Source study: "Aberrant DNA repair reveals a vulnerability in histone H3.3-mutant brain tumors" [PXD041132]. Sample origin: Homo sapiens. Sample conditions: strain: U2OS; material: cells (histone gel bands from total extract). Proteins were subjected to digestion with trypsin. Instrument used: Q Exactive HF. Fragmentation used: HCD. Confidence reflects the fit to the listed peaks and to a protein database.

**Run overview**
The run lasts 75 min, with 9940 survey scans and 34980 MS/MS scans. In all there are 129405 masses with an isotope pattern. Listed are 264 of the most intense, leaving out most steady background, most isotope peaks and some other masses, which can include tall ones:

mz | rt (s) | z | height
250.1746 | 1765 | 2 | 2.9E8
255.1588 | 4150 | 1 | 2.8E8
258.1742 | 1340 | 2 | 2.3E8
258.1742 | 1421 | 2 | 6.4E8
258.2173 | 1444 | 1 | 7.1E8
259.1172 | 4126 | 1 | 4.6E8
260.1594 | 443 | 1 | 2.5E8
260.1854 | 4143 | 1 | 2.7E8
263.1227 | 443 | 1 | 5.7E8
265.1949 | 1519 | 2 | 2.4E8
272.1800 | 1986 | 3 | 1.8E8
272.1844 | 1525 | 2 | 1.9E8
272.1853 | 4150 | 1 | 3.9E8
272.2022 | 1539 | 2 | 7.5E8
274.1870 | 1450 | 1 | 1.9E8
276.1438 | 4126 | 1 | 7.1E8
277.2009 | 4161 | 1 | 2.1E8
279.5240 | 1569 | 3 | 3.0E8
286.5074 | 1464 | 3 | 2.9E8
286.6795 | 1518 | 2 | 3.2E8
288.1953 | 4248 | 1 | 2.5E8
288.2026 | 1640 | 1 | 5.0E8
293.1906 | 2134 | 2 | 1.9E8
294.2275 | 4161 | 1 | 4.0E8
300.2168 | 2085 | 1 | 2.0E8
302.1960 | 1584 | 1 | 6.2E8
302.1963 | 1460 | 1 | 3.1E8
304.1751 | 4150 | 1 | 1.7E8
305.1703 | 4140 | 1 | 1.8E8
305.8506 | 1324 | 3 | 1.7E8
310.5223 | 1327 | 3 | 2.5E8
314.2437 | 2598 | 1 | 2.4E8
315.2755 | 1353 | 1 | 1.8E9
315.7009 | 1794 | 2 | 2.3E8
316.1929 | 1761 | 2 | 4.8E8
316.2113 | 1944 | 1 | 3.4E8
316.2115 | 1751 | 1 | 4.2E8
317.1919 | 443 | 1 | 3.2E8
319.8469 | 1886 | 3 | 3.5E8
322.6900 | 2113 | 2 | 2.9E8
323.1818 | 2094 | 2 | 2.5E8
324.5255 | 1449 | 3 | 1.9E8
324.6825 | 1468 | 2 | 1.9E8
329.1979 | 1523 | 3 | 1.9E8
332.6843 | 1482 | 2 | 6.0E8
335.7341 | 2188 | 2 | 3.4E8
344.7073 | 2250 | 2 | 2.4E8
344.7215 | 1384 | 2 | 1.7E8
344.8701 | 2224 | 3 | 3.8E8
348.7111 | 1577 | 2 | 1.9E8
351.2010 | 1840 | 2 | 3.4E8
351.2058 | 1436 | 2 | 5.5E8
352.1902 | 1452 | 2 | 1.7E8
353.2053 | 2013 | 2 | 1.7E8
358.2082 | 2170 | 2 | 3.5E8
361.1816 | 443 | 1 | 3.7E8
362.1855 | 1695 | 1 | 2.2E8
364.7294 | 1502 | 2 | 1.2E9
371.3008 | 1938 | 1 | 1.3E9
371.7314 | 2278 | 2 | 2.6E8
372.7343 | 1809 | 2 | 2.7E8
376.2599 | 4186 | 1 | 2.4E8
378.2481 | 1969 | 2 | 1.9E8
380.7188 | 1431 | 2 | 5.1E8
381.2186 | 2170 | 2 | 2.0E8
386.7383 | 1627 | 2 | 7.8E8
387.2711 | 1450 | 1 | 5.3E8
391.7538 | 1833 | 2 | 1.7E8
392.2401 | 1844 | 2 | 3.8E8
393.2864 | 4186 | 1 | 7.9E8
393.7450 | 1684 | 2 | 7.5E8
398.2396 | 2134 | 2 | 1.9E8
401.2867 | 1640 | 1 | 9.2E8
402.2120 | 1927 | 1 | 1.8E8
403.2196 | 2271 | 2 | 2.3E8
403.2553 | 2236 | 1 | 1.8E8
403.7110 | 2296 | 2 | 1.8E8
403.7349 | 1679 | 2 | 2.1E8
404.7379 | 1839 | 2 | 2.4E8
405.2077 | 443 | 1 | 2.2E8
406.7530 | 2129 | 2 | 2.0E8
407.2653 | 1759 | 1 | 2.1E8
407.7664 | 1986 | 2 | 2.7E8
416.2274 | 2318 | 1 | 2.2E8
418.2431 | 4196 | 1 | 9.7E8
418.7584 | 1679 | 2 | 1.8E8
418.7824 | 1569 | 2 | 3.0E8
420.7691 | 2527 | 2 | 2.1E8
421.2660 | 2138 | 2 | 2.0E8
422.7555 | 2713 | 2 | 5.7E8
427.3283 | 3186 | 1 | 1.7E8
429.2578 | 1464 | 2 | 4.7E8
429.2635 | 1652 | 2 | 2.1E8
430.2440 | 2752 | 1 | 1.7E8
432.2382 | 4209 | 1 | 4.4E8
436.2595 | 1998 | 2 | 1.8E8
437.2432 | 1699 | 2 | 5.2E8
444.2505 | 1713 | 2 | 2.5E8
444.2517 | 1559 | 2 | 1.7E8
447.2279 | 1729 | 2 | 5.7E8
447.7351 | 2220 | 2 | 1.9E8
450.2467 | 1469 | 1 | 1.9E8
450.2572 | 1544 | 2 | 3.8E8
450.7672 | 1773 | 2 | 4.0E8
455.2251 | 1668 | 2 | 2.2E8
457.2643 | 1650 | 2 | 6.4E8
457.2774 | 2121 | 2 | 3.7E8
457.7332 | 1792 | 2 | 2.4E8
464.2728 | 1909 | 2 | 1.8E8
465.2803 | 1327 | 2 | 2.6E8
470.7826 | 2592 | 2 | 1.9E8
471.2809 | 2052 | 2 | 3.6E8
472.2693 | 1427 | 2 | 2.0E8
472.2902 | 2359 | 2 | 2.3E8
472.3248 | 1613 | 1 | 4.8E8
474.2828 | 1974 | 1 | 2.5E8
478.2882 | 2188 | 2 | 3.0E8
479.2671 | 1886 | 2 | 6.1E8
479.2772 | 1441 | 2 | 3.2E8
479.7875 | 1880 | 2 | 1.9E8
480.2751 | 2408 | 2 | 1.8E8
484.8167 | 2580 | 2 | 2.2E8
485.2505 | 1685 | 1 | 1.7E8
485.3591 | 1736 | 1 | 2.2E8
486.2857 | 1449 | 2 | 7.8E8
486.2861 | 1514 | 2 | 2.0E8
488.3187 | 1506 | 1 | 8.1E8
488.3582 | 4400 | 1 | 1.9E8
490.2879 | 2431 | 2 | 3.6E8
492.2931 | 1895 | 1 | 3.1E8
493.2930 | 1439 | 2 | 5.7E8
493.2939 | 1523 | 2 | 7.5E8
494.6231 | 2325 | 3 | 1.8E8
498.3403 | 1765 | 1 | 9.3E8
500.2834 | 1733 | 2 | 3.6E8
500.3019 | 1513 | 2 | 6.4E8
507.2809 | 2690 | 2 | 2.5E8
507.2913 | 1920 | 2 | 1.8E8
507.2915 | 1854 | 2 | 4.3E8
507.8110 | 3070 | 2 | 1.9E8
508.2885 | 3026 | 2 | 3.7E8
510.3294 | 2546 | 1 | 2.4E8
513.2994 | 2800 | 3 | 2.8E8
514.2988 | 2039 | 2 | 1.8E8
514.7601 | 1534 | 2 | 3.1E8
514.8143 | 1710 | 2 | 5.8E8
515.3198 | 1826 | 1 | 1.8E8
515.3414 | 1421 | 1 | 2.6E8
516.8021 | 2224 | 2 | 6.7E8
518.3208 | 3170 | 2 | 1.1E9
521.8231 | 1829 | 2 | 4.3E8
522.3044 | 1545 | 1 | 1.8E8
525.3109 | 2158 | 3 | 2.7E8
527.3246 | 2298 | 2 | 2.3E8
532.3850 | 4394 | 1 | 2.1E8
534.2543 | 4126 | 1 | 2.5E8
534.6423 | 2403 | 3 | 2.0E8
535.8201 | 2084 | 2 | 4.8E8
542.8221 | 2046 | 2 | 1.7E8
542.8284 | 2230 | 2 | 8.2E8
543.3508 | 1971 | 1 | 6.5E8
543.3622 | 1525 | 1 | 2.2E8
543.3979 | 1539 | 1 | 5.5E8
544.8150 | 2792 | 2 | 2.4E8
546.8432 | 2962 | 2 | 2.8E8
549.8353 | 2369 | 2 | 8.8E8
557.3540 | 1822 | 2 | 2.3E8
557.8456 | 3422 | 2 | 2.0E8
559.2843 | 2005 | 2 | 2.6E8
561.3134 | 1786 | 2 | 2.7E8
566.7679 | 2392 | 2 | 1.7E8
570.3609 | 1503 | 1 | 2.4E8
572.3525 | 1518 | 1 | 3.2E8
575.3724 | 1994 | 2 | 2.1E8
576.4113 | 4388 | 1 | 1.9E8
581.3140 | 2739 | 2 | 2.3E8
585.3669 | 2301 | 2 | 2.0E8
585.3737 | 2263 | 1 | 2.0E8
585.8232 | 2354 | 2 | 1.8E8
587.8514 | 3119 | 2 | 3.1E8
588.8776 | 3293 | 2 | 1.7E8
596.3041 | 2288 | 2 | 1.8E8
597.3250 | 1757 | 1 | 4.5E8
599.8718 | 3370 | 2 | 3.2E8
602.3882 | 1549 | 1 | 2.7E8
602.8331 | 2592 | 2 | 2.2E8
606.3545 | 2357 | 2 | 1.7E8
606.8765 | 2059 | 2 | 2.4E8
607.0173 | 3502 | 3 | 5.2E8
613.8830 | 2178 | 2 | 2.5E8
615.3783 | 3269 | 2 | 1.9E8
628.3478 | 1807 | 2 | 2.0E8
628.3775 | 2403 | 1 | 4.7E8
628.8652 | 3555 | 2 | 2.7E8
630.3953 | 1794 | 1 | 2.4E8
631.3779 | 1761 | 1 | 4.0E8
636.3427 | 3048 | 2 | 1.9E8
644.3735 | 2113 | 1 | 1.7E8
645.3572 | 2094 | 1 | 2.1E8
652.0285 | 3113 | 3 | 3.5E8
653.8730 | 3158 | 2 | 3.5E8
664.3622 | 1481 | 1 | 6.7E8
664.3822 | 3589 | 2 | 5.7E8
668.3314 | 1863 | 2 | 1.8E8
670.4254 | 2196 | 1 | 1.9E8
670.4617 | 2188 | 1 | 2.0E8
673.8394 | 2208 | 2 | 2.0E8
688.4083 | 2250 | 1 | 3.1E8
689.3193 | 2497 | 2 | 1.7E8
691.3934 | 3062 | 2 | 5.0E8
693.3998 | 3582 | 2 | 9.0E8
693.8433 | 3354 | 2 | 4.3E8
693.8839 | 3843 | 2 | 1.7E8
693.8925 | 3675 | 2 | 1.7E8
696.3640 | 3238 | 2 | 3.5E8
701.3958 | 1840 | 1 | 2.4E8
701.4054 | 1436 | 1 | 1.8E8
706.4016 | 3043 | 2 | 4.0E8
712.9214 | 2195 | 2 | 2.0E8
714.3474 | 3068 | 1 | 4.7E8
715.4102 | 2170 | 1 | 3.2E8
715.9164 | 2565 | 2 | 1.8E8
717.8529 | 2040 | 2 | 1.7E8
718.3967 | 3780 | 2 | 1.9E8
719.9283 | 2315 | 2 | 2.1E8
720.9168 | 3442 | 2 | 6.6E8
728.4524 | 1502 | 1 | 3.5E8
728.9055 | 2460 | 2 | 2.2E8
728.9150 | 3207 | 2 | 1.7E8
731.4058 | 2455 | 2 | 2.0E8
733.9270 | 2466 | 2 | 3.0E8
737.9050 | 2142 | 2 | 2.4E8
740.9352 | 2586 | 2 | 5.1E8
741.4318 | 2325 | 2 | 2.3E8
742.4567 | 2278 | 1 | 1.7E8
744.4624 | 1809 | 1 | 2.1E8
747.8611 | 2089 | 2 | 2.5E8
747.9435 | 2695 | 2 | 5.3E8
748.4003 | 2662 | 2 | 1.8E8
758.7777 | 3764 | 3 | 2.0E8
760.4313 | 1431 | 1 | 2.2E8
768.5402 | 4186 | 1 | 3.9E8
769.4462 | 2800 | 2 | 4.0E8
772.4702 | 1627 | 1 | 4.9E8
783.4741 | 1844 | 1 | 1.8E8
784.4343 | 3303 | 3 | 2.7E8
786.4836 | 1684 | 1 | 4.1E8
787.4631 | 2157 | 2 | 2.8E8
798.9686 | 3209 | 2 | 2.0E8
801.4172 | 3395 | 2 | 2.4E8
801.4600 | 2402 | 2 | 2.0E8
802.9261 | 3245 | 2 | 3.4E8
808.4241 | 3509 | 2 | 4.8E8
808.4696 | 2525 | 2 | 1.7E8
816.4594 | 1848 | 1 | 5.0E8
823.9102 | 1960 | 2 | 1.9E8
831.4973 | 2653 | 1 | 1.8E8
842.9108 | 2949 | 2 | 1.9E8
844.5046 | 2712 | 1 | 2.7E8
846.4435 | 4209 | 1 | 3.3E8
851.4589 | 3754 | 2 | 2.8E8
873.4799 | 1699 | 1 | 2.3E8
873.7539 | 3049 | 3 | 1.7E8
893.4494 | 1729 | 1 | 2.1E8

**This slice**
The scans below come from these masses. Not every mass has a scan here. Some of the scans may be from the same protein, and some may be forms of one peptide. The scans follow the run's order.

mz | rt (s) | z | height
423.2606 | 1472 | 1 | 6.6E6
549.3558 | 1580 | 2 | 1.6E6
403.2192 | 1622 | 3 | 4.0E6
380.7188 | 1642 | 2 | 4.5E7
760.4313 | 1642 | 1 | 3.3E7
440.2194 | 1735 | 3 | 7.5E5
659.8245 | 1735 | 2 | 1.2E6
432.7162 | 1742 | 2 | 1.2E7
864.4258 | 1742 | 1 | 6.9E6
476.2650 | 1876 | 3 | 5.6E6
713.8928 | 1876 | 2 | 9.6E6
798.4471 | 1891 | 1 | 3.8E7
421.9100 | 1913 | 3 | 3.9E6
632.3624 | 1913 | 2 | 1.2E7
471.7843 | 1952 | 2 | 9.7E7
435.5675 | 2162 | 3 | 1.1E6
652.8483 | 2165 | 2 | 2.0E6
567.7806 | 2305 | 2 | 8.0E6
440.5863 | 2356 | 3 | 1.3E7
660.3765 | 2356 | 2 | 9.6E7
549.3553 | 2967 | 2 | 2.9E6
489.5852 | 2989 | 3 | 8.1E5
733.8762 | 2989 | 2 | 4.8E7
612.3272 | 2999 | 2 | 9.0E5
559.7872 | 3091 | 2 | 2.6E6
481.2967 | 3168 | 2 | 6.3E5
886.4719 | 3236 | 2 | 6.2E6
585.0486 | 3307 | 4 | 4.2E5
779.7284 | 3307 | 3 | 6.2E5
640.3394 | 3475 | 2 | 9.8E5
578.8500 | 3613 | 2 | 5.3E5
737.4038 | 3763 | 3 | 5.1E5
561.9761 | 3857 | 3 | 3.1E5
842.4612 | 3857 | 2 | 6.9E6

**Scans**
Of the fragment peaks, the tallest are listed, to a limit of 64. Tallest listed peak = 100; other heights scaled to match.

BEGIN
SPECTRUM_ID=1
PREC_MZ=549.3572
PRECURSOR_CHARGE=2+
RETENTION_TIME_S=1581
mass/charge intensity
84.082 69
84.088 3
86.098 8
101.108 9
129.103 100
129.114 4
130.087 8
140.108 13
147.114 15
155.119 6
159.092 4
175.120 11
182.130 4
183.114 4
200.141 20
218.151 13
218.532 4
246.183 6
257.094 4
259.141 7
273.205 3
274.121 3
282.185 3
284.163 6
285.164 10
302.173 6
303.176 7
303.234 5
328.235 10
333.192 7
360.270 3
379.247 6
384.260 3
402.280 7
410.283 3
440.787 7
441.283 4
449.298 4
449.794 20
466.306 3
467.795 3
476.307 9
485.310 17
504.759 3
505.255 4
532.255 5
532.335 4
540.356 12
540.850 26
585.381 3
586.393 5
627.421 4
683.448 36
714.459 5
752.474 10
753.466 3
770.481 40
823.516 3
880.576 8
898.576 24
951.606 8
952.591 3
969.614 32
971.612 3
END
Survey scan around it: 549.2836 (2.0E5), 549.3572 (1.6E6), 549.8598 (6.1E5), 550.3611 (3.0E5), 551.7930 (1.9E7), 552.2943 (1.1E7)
Assignments: none made
Possible peptides: no reliable match

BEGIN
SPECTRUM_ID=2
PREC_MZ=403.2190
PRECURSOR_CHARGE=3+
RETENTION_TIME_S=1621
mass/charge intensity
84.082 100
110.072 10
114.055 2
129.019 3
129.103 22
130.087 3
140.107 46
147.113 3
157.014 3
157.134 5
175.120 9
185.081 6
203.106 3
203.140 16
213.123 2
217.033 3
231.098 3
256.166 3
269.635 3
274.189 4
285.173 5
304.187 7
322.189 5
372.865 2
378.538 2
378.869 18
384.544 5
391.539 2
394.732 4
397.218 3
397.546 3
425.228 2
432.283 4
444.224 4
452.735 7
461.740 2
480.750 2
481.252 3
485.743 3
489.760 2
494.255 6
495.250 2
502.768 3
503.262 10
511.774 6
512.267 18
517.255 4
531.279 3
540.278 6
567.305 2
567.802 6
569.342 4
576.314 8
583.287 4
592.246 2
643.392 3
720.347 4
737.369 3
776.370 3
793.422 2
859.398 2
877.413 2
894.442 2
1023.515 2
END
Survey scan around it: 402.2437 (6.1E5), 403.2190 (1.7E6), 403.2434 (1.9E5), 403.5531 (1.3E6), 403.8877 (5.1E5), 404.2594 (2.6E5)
Assignments: y1 +K 147.113, y3 +K(prop)T 432.283, y4 +H 569.342, y4 2+ 285.173, y6 +SH 793.422, y6 2+ 397.218, y7 2+ +E 461.740, y8 +T 1023.515, y8 2+ 512.267, b6 776.370, b7 2+ +K(prop) 480.750, b8 2+ +T 531.279, y1-H2O 129.103, y1-NH3 130.087, y7-H2O 2+ 452.735, y8-H2O 2+ 503.262, a1 157.134, parent-NH3 3+ 397.546, K-NH3 immonium 84.082, H immonium 110.072
Possible peptides:
- K(prop)TESHHK(prop)TK (toss-up, 45%)
- K(prop)TESHHKTK(prop) (toss-up, 40%)
Source protein: Histone H2A type 1-J (H2AC14, Q99878)

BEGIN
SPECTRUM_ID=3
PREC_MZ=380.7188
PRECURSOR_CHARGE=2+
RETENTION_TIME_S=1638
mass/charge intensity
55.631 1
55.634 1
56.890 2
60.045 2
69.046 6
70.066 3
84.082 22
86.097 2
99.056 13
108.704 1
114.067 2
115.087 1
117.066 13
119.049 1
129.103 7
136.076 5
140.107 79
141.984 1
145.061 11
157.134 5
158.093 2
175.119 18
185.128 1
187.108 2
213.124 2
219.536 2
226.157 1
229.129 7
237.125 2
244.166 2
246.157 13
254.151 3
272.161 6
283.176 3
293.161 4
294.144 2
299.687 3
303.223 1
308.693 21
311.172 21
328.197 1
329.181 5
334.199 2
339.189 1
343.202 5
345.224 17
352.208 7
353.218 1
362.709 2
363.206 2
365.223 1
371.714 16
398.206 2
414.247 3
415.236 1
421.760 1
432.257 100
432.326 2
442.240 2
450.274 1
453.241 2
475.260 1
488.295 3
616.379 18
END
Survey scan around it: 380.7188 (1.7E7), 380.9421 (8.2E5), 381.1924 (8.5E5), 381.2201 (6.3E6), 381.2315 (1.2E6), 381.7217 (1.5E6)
Assignments: y1 +R 175.119, y2 +A 246.157, y3 +V 345.224, y4 +S 432.257, y5 +K(prop) 616.379, y5 2+ 308.693, y6 2+ +S 352.208, b2 +GS 145.061, b3 +K(prop) 329.181, y1-NH3 158.093, y2-NH3 229.129, y3-NH3 328.197, y4-H2O 414.247, y5-H2O 2+ 299.687, y6-H2O 2+ 343.202, b3-H2O 311.172, b4-H2O 398.206, a2 117.066, parent-H2O 2+ 371.714, internal SV 187.108, internal SK(prop)-CO 244.166, internal SK(prop)-H2O 254.151, internal SK(prop) 272.161, S immonium 60.045
Possible peptides:
- GSK(prop)SVAR (very likely, 90%)
Source protein: Small ribosomal subunit protein eS19 (RPS19, P39019)

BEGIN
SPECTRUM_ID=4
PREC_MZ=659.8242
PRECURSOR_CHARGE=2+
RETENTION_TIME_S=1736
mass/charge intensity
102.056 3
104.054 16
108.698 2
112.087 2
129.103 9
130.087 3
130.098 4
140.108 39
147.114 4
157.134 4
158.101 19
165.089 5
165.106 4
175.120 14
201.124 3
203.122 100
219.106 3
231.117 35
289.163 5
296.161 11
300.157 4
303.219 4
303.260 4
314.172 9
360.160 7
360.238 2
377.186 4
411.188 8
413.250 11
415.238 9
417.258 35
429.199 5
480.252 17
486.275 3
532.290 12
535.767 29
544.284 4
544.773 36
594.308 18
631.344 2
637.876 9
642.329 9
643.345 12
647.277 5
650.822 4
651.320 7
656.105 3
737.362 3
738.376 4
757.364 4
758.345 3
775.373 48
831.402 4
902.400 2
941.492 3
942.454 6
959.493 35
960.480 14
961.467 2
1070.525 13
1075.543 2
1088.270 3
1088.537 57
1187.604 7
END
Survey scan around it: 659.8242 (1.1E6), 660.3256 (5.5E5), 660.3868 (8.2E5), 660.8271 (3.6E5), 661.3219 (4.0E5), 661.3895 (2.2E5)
Assignments: y1 +K 147.114, y2 +R 303.219, y3 +G 360.238, y4 +G 417.258, y5 +D 532.290, y7 +DQ 775.373, y8 +K(prop) 959.493, y8 2+ 480.252, y9 +E 1088.537, y9 2+ 544.773, y10 +V 1187.604, y10 2+ 594.308, b2 +MV 231.117, b3 +E 360.160, b4 +K(prop) 544.284, b7 +DQD 902.400, y1-H2O 129.103, y1-NH3 130.087, y6-H2O 642.329, y7-H2O 757.364, y7-NH3 758.345, y8-H2O 941.492, y9-H2O 1070.525, y9-H2O 2+ 535.767, a2 203.122, parent-H2O 2+ 650.822, parent-NH3 2+ 651.320, internal EK(prop)-H2O 296.161, internal K(prop)D 300.157, internal EK(prop) 314.172, internal EK(prop)D-H2O 411.188, internal EK(prop)D 429.199, E immonium 102.056, M immonium 104.054, R-NH3 immonium 112.087
Possible peptides:
- MVEK(prop)DQDGGRK (very likely, 90%)
Source protein: Small ribosomal subunit protein eS19 (RPS19, P39019)

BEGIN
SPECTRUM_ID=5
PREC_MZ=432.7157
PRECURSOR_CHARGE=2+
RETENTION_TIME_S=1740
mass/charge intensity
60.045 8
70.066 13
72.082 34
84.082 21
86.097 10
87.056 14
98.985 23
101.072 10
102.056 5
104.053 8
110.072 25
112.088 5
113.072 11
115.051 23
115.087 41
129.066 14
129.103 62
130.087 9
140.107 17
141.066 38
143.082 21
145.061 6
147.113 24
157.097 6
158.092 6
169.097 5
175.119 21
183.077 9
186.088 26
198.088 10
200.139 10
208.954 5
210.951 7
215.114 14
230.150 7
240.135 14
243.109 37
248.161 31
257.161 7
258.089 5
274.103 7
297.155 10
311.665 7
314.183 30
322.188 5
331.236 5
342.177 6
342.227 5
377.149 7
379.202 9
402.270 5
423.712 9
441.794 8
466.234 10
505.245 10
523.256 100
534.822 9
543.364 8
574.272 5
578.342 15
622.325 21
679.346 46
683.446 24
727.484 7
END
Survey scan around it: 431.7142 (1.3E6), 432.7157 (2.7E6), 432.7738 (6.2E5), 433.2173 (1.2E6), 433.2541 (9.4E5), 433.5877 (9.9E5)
Assignments: y1 +K 147.113, y2 +T 248.161, y3 +M 379.202, y4 +S 466.234, y5 +G 523.256, y6 +V 622.325, y6 2+ 311.665, y7 +G 679.346, b2 +GG 115.051, b3 +A 186.088, b4 +G 243.109, b5 +V 342.177, y1-H2O 129.103, y1-NH3 130.087, y2-H2O 230.150, y5-H2O 505.245, a2 87.056, a3 158.092, a4 215.114, a5 314.183, parent-H2O 2+ 423.712, internal GA-CO 101.072, internal GA 129.066, internal GS 145.061, internal GV 157.097, internal GSMT 377.149, S immonium 60.045, V immonium 72.082, K-NH3 immonium 84.082, M immonium 104.053
Possible peptides:
- GGAGVGSMTK (near certain, 99%)
Source protein: Small ribosomal subunit protein eS19 (RPS19, P39019)

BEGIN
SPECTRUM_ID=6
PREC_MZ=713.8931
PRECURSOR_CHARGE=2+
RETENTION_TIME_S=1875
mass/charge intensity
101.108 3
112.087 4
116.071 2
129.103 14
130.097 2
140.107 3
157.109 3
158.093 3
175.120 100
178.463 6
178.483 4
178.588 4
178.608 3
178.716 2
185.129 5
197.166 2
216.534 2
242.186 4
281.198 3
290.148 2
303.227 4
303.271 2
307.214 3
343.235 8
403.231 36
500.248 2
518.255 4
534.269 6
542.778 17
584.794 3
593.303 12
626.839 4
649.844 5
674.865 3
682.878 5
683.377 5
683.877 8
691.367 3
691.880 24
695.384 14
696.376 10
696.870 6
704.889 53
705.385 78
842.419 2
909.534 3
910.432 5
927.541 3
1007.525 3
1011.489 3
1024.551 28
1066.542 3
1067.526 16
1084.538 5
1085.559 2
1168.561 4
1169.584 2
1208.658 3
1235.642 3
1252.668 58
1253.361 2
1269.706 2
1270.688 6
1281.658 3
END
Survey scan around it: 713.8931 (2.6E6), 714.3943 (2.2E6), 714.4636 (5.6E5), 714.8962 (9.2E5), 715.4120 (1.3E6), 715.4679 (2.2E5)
Assignments: y1 +R 175.120, y2 +D 290.148, y3 +L 403.231, y4 +D 518.255, y9 1084.538, y9 2+ 542.778, y10 2+ +T 593.303, y11 2+ +L 649.844, b2 +KL 242.186, b3 +T 343.235, b8 909.534, b9 +D 1024.551, b11 +LD 1252.668, b11 2+ 626.839, y1-H2O 157.109, y1-NH3 158.093, y4-H2O 500.248, y7-NH3 842.419, y9-H2O 1066.542, y9-NH3 1067.526, y9-NH3 2+ 534.269, y10-NH3 1168.561, y10-NH3 2+ 584.794, y11-NH3 1281.658, b9-NH3 1007.525, b11-NH3 1235.642, a1 101.108, parent-H2O 2+ 704.889, parent-NH3 2+ 705.385, R-NH3 immonium 112.087
Possible peptides:
- KLTPQGQRDLDR (near certain, 99%)
Source protein: Small ribosomal subunit protein eS19 (RPS19, P39019)

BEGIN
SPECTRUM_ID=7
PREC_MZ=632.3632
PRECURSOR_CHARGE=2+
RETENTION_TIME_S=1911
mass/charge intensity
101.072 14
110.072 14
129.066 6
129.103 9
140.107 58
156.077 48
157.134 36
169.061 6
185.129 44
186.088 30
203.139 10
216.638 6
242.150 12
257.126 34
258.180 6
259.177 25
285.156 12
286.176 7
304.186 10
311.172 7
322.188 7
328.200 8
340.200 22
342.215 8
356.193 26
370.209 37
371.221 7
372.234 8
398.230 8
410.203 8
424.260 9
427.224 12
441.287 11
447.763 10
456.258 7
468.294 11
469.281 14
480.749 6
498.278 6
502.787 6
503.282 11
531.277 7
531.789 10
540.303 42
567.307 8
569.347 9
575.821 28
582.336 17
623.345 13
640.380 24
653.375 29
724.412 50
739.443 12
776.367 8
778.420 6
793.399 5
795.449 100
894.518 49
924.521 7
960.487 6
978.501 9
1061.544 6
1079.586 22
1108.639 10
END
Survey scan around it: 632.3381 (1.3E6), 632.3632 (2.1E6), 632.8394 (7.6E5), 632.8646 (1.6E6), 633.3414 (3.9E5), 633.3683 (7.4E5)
Assignments: y1 +H 156.077, y2 +K(prop) 340.200, y3 +K 468.294, y4 +N 582.336, y5 +A 653.375, y6 +A 724.412, y7 +A 795.449, y7 2+ 398.230, y8 +V 894.518, y8 2+ 447.763, y11 2+ +AGQ 575.821, b2 +IA 185.129, b3 +G 242.150, b4 +Q 370.209, b5 +V 469.281, b10 924.521, y2-H2O 322.188, y9-NH3 2+ 503.282, y10-NH3 2+ 531.789, y11-NH3 2+ 567.307, b9-H2O 778.420, a2 157.134, a4 342.215, internal AG 129.066, internal GQ 186.088, internal AGQ 257.126, internal GQV 285.156, internal AGQV 356.193, Q immonium 101.072, H immonium 110.072
Possible peptides:
- IAGQVAAANKK(prop)H (very likely, 90%)
Source protein: Small ribosomal subunit protein eS19 (RPS19, P39019)

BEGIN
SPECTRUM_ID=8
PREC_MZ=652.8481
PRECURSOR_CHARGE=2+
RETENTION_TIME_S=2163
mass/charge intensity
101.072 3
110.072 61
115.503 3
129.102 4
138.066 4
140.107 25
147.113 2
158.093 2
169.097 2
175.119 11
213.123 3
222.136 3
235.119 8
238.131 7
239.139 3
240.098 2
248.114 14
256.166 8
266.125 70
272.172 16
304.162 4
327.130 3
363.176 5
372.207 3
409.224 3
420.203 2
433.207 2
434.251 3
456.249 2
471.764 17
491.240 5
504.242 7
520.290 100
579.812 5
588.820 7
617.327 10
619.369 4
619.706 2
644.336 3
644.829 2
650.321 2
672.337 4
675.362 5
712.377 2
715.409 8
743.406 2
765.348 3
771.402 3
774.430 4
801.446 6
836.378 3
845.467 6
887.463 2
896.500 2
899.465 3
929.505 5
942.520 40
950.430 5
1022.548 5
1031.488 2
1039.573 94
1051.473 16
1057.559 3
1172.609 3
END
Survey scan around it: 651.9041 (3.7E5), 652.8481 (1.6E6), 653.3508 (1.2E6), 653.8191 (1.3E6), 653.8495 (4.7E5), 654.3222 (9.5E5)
Assignments: y1 +R 175.119, y4 +GGM 420.203, y5 +A 491.240, y6 +K(prop) 675.362, y7 +V 774.430, y8 +A 845.467, y10 +PP 1039.573, y10 2+ 520.290, y11 2+ +H 588.820, y12 2+ +G 617.327, b3 +AGH 266.125, b4 +P 363.176, b10 942.520, b10 2+ 471.764, y1-NH3 158.093, y10-NH3 1022.548, b3-H2O 248.114, b9-H2O 2+ 434.251, a2 101.072, a3 238.131, parent-NH3 2+ 644.336, internal PA 169.097, internal HP 235.119, internal K(prop)A 256.166, H immonium 110.072
Possible peptides:
- AGHPPAVK(prop)AGGMR (very likely, 90%)
Source protein: Death-associated protein 1 (DAP, P51397)

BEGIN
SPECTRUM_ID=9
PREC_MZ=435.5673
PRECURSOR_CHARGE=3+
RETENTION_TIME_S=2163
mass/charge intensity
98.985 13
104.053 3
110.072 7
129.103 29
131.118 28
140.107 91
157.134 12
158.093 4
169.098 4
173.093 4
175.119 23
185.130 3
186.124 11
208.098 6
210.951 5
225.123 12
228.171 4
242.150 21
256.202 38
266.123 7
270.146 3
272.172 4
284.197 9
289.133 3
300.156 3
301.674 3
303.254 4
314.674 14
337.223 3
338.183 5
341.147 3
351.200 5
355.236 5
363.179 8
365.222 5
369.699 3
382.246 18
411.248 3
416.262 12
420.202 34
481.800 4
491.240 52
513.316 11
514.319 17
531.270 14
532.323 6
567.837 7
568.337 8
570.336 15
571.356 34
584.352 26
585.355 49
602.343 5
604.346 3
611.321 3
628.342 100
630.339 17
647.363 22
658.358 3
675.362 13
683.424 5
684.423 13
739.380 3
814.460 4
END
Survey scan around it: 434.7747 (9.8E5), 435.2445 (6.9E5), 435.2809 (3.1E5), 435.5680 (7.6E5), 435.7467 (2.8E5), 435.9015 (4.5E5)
The same neutral mass as scan 8, in a different charge state and at about the same time. The peaks in common include that scan's b3, b4, y1, y4, y5 and y6.
Assignments: y1 +R 175.119, y4 +GGM 420.202, y5 +A 491.240, y6 +K(prop) 675.362, y6 2+ 338.183, b3 +AGH 266.123, b4 +P 363.179, b6 +PA 531.270, b7 +V 630.339, b8 +K(prop) 814.460, y1-NH3 158.093, y2-NH3 289.133, a7 602.343, internal AVK(prop) 355.236, internal PPAV 365.222, M immonium 104.053, H immonium 110.072
Possible peptides:
- AGHPPAVK(prop)AGGMR (very likely, 90%)
Source protein: Death-associated protein 1 (DAP, P51397)

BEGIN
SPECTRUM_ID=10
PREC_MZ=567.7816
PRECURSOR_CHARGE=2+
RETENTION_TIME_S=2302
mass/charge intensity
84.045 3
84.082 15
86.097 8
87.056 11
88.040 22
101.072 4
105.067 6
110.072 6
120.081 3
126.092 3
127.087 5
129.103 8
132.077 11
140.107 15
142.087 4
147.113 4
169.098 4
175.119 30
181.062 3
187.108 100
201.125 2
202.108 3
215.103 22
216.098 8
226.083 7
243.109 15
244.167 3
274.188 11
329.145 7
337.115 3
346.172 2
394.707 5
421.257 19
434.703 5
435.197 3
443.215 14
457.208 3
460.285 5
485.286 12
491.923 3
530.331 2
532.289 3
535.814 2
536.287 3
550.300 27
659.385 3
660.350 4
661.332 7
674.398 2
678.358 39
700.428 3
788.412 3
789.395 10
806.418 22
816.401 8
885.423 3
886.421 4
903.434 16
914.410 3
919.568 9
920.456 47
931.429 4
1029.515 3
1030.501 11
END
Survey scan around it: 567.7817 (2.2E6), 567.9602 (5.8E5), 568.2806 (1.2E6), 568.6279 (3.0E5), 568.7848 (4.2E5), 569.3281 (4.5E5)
Assignments: y1 +R 175.119, y2 +V 274.188, y3 +F 421.257, y4 +E 550.300, y5 +Q 678.358, y6 +Q 806.418, y7 +N 920.456, b2 +DV 215.103, b3 +N 329.145, b4 +Q 457.208, y4-H2O 532.289, y5-H2O 660.350, y5-NH3 661.332, y6-H2O 788.412, y6-NH3 789.395, y6-H2O 2+ 394.707, y7-NH3 903.434, a1 88.040, a2 187.108, internal NQ 243.109, E-H2O immonium 84.045, N immonium 87.056, Q immonium 101.072, F immonium 120.081
Possible peptides:
- DVNQQEFVR (near certain, 99%)
Source protein: Small ribosomal subunit protein eS19 (RPS19, P39019)

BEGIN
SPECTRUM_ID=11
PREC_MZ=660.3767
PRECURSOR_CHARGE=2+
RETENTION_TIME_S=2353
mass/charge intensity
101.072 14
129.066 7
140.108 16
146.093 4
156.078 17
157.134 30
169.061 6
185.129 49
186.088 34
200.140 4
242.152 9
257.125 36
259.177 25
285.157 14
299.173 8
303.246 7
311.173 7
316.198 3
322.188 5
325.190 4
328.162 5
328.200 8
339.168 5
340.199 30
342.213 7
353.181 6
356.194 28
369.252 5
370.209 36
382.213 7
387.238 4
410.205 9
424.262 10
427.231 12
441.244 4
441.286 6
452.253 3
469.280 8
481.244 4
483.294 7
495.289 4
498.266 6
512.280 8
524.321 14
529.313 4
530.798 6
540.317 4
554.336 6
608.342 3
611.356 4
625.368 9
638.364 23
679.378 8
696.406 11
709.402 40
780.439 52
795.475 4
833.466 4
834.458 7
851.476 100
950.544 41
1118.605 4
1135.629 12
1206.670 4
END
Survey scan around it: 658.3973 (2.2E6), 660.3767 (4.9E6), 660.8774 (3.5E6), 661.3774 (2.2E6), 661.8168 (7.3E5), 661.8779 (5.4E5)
Compared with scan 7, the neutral mass is about 56.03 Da heavier. The peaks in common include scan 7's b2, b3, b4, b5, y1 and y2. Shifted by that mass: that scan's y3 to 524.321, y4 to 638.364, y5 to 709.402, y6 to 780.439, y7 to 851.476.
Assignments: y1 +H 156.078, y2 +K(prop) 340.199, y3 +K(prop) 524.321, y4 +N 638.364, y5 +A 709.402, y6 +A 780.439, y7 +A 851.476, y8 +V 950.544, y10 +GQ 1135.629, y11 +A 1206.670, b2 +IA 185.129, b3 +G 242.152, b4 +Q 370.209, b5 +V 469.280, b6 +A 540.317, b7 +A 611.356, y2-H2O 322.188, y6-NH3 2+ 382.213, y7-NH3 834.458, y10-NH3 1118.605, b4-NH3 353.181, b5-NH3 452.253, a2 157.134, a4 342.213, a5 441.286, internal AG 129.066, internal GQ 186.088, internal AGQ 257.125, internal GQV 285.157, internal NK(prop) 299.173, internal AAAN 328.162, internal AGQV 356.194, internal K(prop)K(prop) 369.252, internal AANK(prop) 441.244, internal NK(prop)K(prop) 483.294, internal ANK(prop)K(prop) 554.336, Q immonium 101.072
Possible peptides:
- IAGQVAAANK(prop)K(prop)H (very likely, 90%)
Source protein: Small ribosomal subunit protein eS19 (RPS19, P39019)

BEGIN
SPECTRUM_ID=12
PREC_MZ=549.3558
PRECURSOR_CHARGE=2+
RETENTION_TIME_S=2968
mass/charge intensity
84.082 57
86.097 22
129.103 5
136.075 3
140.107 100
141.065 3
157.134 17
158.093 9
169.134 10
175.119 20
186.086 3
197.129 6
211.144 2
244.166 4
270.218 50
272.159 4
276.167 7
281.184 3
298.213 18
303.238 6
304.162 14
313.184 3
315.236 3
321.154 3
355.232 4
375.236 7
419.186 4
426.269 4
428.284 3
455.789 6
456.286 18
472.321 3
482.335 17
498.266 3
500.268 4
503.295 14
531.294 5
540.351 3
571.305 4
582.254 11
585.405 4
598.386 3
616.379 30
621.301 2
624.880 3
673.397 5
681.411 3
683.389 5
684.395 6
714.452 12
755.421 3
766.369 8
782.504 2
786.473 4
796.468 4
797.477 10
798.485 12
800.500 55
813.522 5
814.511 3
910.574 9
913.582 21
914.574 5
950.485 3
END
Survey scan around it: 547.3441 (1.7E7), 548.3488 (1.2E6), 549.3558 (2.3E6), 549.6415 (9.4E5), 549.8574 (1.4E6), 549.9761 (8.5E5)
Assignments: y1 +R 175.119, y2 +T 276.167, y3 +V 375.236, y4 +Q 503.295, y5 +I 616.379, y6 +K(prop) 800.500, y7 +L 913.582, b2 +K(prop)L 298.213, b3 +K(prop) 482.335, y1-NH3 158.093, b2-NH3 281.184, a1 157.134, a2 270.218, parent-H2O 2+ 540.351, internal K(prop)IQ 426.269, L/I immonium 86.097
Possible peptides:
- K(prop)LK(prop)IQVTR (very likely, 85%)
- K(prop)LK(prop)LQVTR (long shot, 5%)
Source protein: Glypican-6 (GPC6, Q9Y625) (or a close relative)

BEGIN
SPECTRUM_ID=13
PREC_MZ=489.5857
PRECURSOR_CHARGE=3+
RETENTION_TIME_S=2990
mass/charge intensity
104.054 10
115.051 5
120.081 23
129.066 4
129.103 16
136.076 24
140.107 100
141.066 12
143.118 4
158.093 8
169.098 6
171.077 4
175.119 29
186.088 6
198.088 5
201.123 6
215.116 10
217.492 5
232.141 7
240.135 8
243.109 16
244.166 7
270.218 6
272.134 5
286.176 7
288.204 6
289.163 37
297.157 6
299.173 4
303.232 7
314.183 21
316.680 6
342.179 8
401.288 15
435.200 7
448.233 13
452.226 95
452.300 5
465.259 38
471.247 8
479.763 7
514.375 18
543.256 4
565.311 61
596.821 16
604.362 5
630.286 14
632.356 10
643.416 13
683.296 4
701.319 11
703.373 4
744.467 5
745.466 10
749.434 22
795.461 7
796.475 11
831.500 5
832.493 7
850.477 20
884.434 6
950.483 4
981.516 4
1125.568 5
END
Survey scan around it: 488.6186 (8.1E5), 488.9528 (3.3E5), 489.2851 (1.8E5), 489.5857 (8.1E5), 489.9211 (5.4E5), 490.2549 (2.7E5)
Relative to scan 5, the neutral mass is about 602.32 Da heavier. The peaks in common include scan 5's b2, b3, b4 and b5. Shifted by that mass: scan 5's y1 to 749.434 (y6 here), y2 to 850.477 (y7 here), y3 to 981.516 (y8 here), y5 to 1125.568 (y10 here).
Assignments: y1 +R 175.119, y2 +G 232.141, y3 +G 289.163, y4 +Y 452.226, y5 +I 565.311, y6 +K(prop) 749.434, y7 +T 850.477, y8 +M 981.516, y10 +GS 1125.568, b2 +GG 115.051, b3 +A 186.088, b4 +G 243.109, b5 +V 342.179, y2-NH3 215.116, y3-NH3 272.134, y4-NH3 435.200, b10-H2O 884.434, a3 158.093, a5 314.183, internal GA 129.066, internal TK(prop) 286.176, M immonium 104.054, Y immonium 136.076
Possible peptides:
- GGAGVGSMTK(prop)IYGGR (very likely, 90%)
Source protein: Small ribosomal subunit protein eS19 (RPS19, P39019)

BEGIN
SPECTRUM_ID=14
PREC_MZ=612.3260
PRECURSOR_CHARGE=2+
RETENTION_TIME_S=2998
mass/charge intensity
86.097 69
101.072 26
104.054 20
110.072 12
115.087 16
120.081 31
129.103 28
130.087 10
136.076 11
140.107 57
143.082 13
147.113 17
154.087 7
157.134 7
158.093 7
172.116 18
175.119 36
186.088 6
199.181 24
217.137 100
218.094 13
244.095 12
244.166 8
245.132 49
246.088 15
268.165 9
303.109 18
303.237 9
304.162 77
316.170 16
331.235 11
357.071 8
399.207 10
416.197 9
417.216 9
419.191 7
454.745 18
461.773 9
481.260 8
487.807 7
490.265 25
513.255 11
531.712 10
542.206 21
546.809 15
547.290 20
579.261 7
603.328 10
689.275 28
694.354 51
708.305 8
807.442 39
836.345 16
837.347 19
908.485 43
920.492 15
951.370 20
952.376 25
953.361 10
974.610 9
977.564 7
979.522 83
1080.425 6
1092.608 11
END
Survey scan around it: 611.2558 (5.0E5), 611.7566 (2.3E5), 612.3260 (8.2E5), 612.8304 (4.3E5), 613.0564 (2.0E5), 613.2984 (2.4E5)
Assignments: y1 +R 175.119, y2 +E 304.162, y3 +D 419.191, y4 +K 547.290, y5 +F 694.354, y6 +L 807.442, y7 +T 908.485, y7 2+ 454.745, y8 +A 979.522, y8 2+ 490.265, y9 +L 1092.608, y9 2+ 546.809, b2 +ML 245.132, b3 +A 316.170, b4 +T 417.216, b8 920.492, y1-NH3 158.093, y8-H2O 2+ 481.260, b4-H2O 399.207, a2 217.137, parent-H2O 2+ 603.328, L/I immonium 86.097, M immonium 104.054, F immonium 120.081
Possible peptides:
- MLATLFKDER (near certain, 99%)
Source protein: COP9 signalosome complex subunit 4 (COPS4, Q9BT78)

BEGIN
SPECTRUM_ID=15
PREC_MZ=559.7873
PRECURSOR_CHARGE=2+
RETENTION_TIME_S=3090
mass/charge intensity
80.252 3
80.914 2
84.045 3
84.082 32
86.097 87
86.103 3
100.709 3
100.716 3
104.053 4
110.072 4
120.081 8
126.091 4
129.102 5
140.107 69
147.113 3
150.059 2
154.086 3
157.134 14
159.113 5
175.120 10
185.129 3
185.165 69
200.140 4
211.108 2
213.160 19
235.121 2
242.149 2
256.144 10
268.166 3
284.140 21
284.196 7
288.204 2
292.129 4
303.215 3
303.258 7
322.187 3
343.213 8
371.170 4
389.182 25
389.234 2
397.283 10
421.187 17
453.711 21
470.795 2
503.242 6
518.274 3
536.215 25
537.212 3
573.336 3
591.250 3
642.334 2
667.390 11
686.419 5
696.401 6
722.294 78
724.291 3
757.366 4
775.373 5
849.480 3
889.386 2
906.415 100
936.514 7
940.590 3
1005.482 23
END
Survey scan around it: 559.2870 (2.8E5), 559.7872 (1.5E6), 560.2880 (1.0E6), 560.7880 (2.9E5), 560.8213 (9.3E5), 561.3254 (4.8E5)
Assignments: y1 +M 150.059, y3 +RD 421.187, y4 +D 536.215, y5 +W 722.294, y6 +K(prop) 906.415, y6 2+ 453.711, y7 +V 1005.482, y7 2+ 503.242, b2 +IV 213.160, b3 +K(prop) 397.283, y6-NH3 889.386, a2 185.165, internal VK(prop) 284.196, internal K(prop)WDR 642.334, L/I immonium 86.097, M immonium 104.053
Possible peptides:
- IVK(prop)WDRDM (very likely, 90%)
Source protein: Beta-2-microglobulin (B2M, P61769)

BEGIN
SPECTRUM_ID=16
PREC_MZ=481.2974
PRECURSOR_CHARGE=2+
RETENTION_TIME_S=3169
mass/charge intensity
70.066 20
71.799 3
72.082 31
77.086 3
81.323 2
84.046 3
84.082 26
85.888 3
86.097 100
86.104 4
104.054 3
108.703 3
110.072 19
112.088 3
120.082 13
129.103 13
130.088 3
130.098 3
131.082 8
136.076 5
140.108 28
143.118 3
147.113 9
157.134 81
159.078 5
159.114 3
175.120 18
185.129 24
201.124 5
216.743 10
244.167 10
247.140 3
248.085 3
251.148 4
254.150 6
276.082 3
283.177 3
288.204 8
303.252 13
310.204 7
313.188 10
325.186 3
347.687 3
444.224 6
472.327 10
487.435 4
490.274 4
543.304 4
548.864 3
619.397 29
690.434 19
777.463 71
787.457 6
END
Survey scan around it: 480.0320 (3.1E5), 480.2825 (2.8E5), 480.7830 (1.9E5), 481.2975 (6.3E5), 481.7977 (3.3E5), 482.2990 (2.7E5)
Assignments: y1 +R 175.120, y2 +L 288.204, y3 +K(prop) 472.327, y4 +F 619.397, y4 2+ 310.204, y5 +A 690.434, y6 +S 777.463, b2 +AL 185.129, b5 +SAF 490.274, b3-H2O 254.150, b4-H2O 325.186, a2 157.134, a3 244.167, internal SA-CO 131.082, internal SA 159.078, internal LS 201.124, L/I immonium 86.097, R-NH3 immonium 112.088, F immonium 120.082
Possible peptides:
- ALSAFK(prop)LR (very likely, 90%)
Source protein: DNA polymerase epsilon subunit 2 (POLE2, P56282)

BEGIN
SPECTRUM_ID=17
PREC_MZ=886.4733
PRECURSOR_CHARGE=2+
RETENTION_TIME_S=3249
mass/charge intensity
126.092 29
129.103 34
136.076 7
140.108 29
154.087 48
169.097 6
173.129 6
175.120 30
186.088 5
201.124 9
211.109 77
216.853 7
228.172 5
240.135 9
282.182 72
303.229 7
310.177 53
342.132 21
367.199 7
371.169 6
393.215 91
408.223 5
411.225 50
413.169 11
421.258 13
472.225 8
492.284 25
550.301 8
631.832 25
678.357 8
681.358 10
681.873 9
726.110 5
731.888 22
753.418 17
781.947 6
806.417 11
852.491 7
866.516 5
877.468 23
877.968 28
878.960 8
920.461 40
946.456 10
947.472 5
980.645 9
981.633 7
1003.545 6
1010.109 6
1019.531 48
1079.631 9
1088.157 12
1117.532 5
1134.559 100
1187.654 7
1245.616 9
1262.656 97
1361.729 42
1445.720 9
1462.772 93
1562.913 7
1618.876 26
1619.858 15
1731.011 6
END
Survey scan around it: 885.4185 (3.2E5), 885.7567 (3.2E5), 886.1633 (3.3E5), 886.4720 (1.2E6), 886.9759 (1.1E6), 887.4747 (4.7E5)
Assignments: none made
Possible peptides: not identified

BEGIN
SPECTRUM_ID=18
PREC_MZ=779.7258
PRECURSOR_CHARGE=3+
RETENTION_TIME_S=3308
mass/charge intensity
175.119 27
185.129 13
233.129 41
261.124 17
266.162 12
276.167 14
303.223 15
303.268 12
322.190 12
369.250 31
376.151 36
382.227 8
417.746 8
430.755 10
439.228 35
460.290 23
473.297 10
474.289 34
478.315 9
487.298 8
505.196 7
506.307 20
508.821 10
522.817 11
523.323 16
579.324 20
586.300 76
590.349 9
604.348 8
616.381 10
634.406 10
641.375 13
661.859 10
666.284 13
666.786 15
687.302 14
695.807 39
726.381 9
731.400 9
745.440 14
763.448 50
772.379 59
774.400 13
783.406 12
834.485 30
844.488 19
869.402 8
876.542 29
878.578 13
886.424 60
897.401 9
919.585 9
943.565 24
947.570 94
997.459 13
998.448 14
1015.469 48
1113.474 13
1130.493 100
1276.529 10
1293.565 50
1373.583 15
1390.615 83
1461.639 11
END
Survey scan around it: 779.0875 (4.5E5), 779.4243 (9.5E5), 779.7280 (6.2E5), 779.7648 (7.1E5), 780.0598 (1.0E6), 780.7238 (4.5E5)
Assignments: y1 +R 175.119, y2 +T 276.167, y3 +Y 439.228, y4 +F 586.300, y5 +W 772.379, y6 +N 886.424, y7 +E 1015.469, y8 +D 1130.493, y9 +Y 1293.565, y10 +P 1390.615, y10 2+ 695.807, y11 +A 1461.639, b2 +LA 185.129, b3 +K(prop) 369.250, b4 +H 506.307, b5 +K 634.406, b6 +E 763.448, b6 2+ 382.227, b7 +L 876.542, b8 +A 947.570, b8 2+ 474.289, b9 2+ +P 522.817, b10 2+ +Y 604.348, b11 2+ +D 661.859, b12 2+ +E 726.381, b13 2+ +N 783.406, y6-NH3 869.402, y7-H2O 997.459, y7-NH3 998.448, y8-NH3 1113.474, y9-NH3 1276.529, y10-NH3 1373.583, y10-NH3 2+ 687.302, b6-H2O 745.440, b13-H2O 2+ 774.400, a4 478.315, internal PY-CO 233.129, internal PY 261.124, internal HK 266.162, internal K(prop)H 322.190, internal PYD 376.151, internal PYDE 505.196, internal K(prop)HKE 579.324
Possible peptides:
- LAK(prop)HKELAPYDENWFYTR (very likely, 85%)
Source protein: Small ribosomal subunit protein eS19 (RPS19, P39019)

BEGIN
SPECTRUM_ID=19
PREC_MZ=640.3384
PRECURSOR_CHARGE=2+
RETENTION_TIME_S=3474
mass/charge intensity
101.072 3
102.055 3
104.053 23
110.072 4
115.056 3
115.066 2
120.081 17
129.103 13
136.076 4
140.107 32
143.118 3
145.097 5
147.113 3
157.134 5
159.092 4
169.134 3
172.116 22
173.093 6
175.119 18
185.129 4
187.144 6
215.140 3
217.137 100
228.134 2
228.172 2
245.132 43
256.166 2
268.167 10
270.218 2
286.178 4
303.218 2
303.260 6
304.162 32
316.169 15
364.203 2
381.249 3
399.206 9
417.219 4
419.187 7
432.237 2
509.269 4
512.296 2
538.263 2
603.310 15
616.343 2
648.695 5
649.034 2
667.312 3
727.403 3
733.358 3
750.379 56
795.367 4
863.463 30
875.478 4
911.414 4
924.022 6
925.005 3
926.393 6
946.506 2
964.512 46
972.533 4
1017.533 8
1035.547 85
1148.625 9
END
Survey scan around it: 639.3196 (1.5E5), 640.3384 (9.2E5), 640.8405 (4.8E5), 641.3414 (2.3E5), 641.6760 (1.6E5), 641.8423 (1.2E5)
Against scan 14, the neutral mass is about 56.02 Da heavier. Recurring here: that scan's b2, b3, b4, y1, y2 and y3. Shifted by that mass: that scan's y4 to 603.310, y5 to 750.379, y6 to 863.463, y7 to 964.512, y8 to 1035.547.
Assignments: y1 +R 175.119, y2 +E 304.162, y3 +D 419.187, y4 +K(prop) 603.310, y5 +F 750.379, y6 +L 863.463, y6 2+ 432.237, y7 +T 964.512, y8 +A 1035.547, y9 +L 1148.625, b2 +ML 245.132, b3 +A 316.169, b4 +T 417.219, y5-NH3 733.358, y7-H2O 946.506, y8-H2O 1017.533, y8-H2O 2+ 509.269, b4-H2O 399.206, b5-H2O 512.296, a2 217.137, internal AT-CO 145.097, internal LA-CO 157.134, internal AT 173.093, internal LA 185.129, internal TL-CO 187.144, internal TL 215.140, internal LAT-H2O 268.167, internal LAT 286.178, E immonium 102.055, M immonium 104.053, F immonium 120.081
Possible peptides:
- MLATLFK(prop)DER (very likely, 90%)
Source protein: COP9 signalosome complex subunit 4 (COPS4, Q9BT78)

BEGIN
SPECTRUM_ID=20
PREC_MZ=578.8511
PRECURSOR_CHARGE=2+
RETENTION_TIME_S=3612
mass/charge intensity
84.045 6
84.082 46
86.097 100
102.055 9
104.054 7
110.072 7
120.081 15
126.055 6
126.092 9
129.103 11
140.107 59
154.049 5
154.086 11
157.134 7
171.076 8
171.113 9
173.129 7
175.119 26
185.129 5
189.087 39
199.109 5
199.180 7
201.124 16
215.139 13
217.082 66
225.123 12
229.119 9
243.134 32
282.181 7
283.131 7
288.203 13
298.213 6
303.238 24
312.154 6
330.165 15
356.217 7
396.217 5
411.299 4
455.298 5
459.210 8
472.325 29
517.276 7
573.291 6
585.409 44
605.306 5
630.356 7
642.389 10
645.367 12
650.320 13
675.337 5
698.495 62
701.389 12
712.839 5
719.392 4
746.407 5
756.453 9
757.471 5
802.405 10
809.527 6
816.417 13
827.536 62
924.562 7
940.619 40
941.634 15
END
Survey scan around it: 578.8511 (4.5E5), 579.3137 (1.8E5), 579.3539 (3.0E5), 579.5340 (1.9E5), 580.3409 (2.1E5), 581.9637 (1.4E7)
Assignments: y1 +R 175.119, y2 +L 288.203, y3 +K(prop) 472.325, y4 +L 585.409, y5 +L 698.495, y6 +E 827.536, y7 +L 940.619, b2 +SE 217.082, b3 +L 330.165, b4 +E 459.210, y3-NH3 455.298, y6-H2O 809.527, b3-H2O 312.154, a2 189.087, internal EL-CO 215.139, internal EL-H2O 225.123, internal EL 243.134, internal LK(prop) 298.213, internal LEL 356.217, internal LLK(prop) 411.299, E-H2O immonium 84.045, L/I immonium 86.097, E immonium 102.055
Possible peptides:
- SELELLK(prop)LR (very likely, 90%)
Source protein: Xaa-Arg dipeptidase (PM20D2, Q8IYS1)

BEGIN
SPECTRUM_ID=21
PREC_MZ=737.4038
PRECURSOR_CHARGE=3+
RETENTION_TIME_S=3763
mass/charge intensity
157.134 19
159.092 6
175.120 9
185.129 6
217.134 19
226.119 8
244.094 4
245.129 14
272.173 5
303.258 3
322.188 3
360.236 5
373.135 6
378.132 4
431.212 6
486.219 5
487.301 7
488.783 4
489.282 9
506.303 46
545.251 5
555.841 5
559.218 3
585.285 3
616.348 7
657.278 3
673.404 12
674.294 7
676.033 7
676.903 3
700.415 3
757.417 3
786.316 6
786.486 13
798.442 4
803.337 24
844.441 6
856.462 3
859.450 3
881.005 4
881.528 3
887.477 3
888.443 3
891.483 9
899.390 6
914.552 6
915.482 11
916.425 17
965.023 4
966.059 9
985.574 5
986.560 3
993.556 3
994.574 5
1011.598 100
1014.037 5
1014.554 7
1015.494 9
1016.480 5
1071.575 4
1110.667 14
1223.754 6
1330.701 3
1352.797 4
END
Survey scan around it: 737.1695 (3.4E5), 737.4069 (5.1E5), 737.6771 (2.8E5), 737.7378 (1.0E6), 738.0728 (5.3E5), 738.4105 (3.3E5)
Assignments: y1 +R 175.120, y3 +GK 360.236, y4 +E 489.282, y5 +K(prop) 673.404, y6 +I 786.486, y7 +Q 914.552, y8 +P 1011.598, y8 2+ 506.303, y9 +V 1110.667, y9 2+ 555.841, y10 +I 1223.754, y11 +E 1352.797, y11 2+ 676.903, y13 2+ +NE 798.442, y14 2+ +W 891.483, y15 2+ +F 965.023, y16 3+ +P 676.033, b2 +AL 185.129, y8-NH3 994.574, a2 157.134, internal PF-CO 217.134, internal PQ 226.119, internal NE 244.094, internal PF 245.129, internal NEE 373.135, internal PFW 431.212, internal NEEI 486.219, internal PFWN 545.251, internal WNEE 559.218, internal PFWNE 674.294, internal PFWNEE 803.337, W immonium 159.092
Possible peptides:
- ALPFWNEEIVPQIK(prop)EGKR (very likely, 90%)
Source protein: Phosphoglycerate mutase 1 (PGAM1, P18669) (or a close relative)

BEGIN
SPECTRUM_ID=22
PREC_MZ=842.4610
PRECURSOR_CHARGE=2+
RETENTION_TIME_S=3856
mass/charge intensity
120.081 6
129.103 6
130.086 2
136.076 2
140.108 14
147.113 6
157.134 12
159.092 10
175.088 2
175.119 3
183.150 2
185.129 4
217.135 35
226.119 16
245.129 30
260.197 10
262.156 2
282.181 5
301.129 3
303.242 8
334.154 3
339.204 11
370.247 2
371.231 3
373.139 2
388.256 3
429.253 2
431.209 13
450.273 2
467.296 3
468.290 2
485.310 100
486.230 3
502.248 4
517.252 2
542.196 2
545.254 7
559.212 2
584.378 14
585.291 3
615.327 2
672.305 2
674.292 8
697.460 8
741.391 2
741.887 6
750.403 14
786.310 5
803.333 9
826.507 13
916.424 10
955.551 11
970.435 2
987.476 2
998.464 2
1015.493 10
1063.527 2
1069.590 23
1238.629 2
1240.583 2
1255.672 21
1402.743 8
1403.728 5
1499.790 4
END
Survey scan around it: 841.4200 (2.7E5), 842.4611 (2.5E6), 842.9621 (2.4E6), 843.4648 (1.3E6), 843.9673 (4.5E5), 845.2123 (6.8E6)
Compared with scan 21, the neutral mass is about 526.28 Da lighter. Shared peaks include scan 21's b2. Shifted by that mass: that scan's y6 to 260.197 (y2 here), y8 to 485.310 (y4 here), y9 to 584.378 (y5 here), y10 to 697.460 (y6 here), y11 to 826.507 (y7 here).
Assignments: y1 +K 147.113, y2 +I 260.197, y3 +Q 388.256, y4 +P 485.310, y5 +V 584.378, y6 +I 697.460, y7 +E 826.507, y8 +E 955.551, y9 +N 1069.590, y10 +W 1255.672, y11 +F 1402.743, y12 +P 1499.790, y12 2+ 750.403, b2 +AL 185.129, b3 +P 282.181, b4 +F 429.253, b5 +W 615.327, y1-H2O 129.103, y1-NH3 130.086, y3-H2O 370.247, y3-NH3 371.231, y4-H2O 467.296, y4-NH3 468.290, y10-NH3 1238.629, y12-H2O 2+ 741.391, y12-NH3 2+ 741.887, b8-NH3 970.435, a2 157.134, internal PF-CO 217.135, internal PQ 226.119, internal PF 245.129, internal WN 301.129, internal FW 334.154, internal PQI 339.204, internal NEE 373.139, internal PFW 431.209, internal PFWN 545.254, internal WNEE 559.212, internal PFWNE 674.292, internal PFWNEE 803.333, F immonium 120.081, W immonium 159.092
Possible peptides:
- ALPFWNEEIVPQIK (near certain, 99%)
Source protein: Phosphoglycerate mutase 1 (PGAM1, P18669) (or a close relative)

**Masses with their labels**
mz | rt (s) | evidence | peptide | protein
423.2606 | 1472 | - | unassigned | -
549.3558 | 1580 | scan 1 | unassigned | -
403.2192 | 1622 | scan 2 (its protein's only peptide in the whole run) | K(prop)TESHHK(prop)TK (site uncertain) | H2AC14 (rests on one peptide)
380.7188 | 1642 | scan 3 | GSK(prop)SVAR | RPS19
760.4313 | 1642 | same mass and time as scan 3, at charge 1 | GSK(prop)SVAR | RPS19
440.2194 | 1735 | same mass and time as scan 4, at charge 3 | MVEK(prop)DQDGGRK | RPS19
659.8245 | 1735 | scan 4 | MVEK(prop)DQDGGRK | RPS19
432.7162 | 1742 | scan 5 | GGAGVGSMTK | RPS19
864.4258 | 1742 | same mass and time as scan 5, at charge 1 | GGAGVGSMTK | RPS19
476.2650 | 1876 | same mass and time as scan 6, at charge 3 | KLTPQGQRDLDR | RPS19
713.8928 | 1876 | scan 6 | KLTPQGQRDLDR | RPS19
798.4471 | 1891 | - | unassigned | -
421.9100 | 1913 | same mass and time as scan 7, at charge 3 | IAGQVAAANKK(prop)H | RPS19
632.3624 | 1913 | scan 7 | IAGQVAAANKK(prop)H | RPS19
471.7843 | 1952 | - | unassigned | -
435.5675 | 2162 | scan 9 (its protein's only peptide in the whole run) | AGHPPAVK(prop)AGGMR | DAP (rests on one peptide)
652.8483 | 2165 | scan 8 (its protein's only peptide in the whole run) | AGHPPAVK(prop)AGGMR | DAP (rests on one peptide)
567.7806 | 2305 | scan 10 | DVNQQEFVR | RPS19
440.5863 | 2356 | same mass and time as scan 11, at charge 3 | IAGQVAAANK(prop)K(prop)H | RPS19
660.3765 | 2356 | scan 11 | IAGQVAAANK(prop)K(prop)H | RPS19
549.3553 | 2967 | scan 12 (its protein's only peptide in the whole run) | K(prop)LK(prop)IQVTR | GPC6 (or a close relative) (rests on one peptide)
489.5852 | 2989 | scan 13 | GGAGVGSMTK(prop)IYGGR | RPS19
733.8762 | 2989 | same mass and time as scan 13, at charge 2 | GGAGVGSMTK(prop)IYGGR | RPS19
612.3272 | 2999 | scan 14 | MLATLFKDER | COPS4
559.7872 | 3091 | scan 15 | IVK(prop)WDRDM | B2M
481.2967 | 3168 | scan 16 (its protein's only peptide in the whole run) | ALSAFK(prop)LR | POLE2 (rests on one peptide)
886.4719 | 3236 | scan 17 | unassigned | -
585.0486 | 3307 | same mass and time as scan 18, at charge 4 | LAK(prop)HKELAPYDENWFYTR | RPS19
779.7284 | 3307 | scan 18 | LAK(prop)HKELAPYDENWFYTR | RPS19
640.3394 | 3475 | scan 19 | MLATLFK(prop)DER | COPS4
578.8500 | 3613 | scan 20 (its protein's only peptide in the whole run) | SELELLK(prop)LR | PM20D2 (rests on one peptide)
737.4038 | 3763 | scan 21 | ALPFWNEEIVPQIK(prop)EGKR | PGAM1 (or a close relative)
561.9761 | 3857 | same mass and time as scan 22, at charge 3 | ALPFWNEEIVPQIK | PGAM1 (or a close relative)
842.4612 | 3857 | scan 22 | ALPFWNEEIVPQIK | PGAM1 (or a close relative)

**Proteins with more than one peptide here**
- Scans 3, 4, 5, 6, 7, 10, 11, 13 and 18: 8 peptides of Small ribosomal subunit protein eS19 (RPS19, P39019). These scans cover residues 8-16, 39-56, 68-82, 95-101 and 112-145 of its 145 residues.
- Scans 21 and 22: 2 peptides of Phosphoglycerate mutase 1 (PGAM1, P18669). These scans cover residues 163-180 of its 254 residues. Each could also come from a close relative.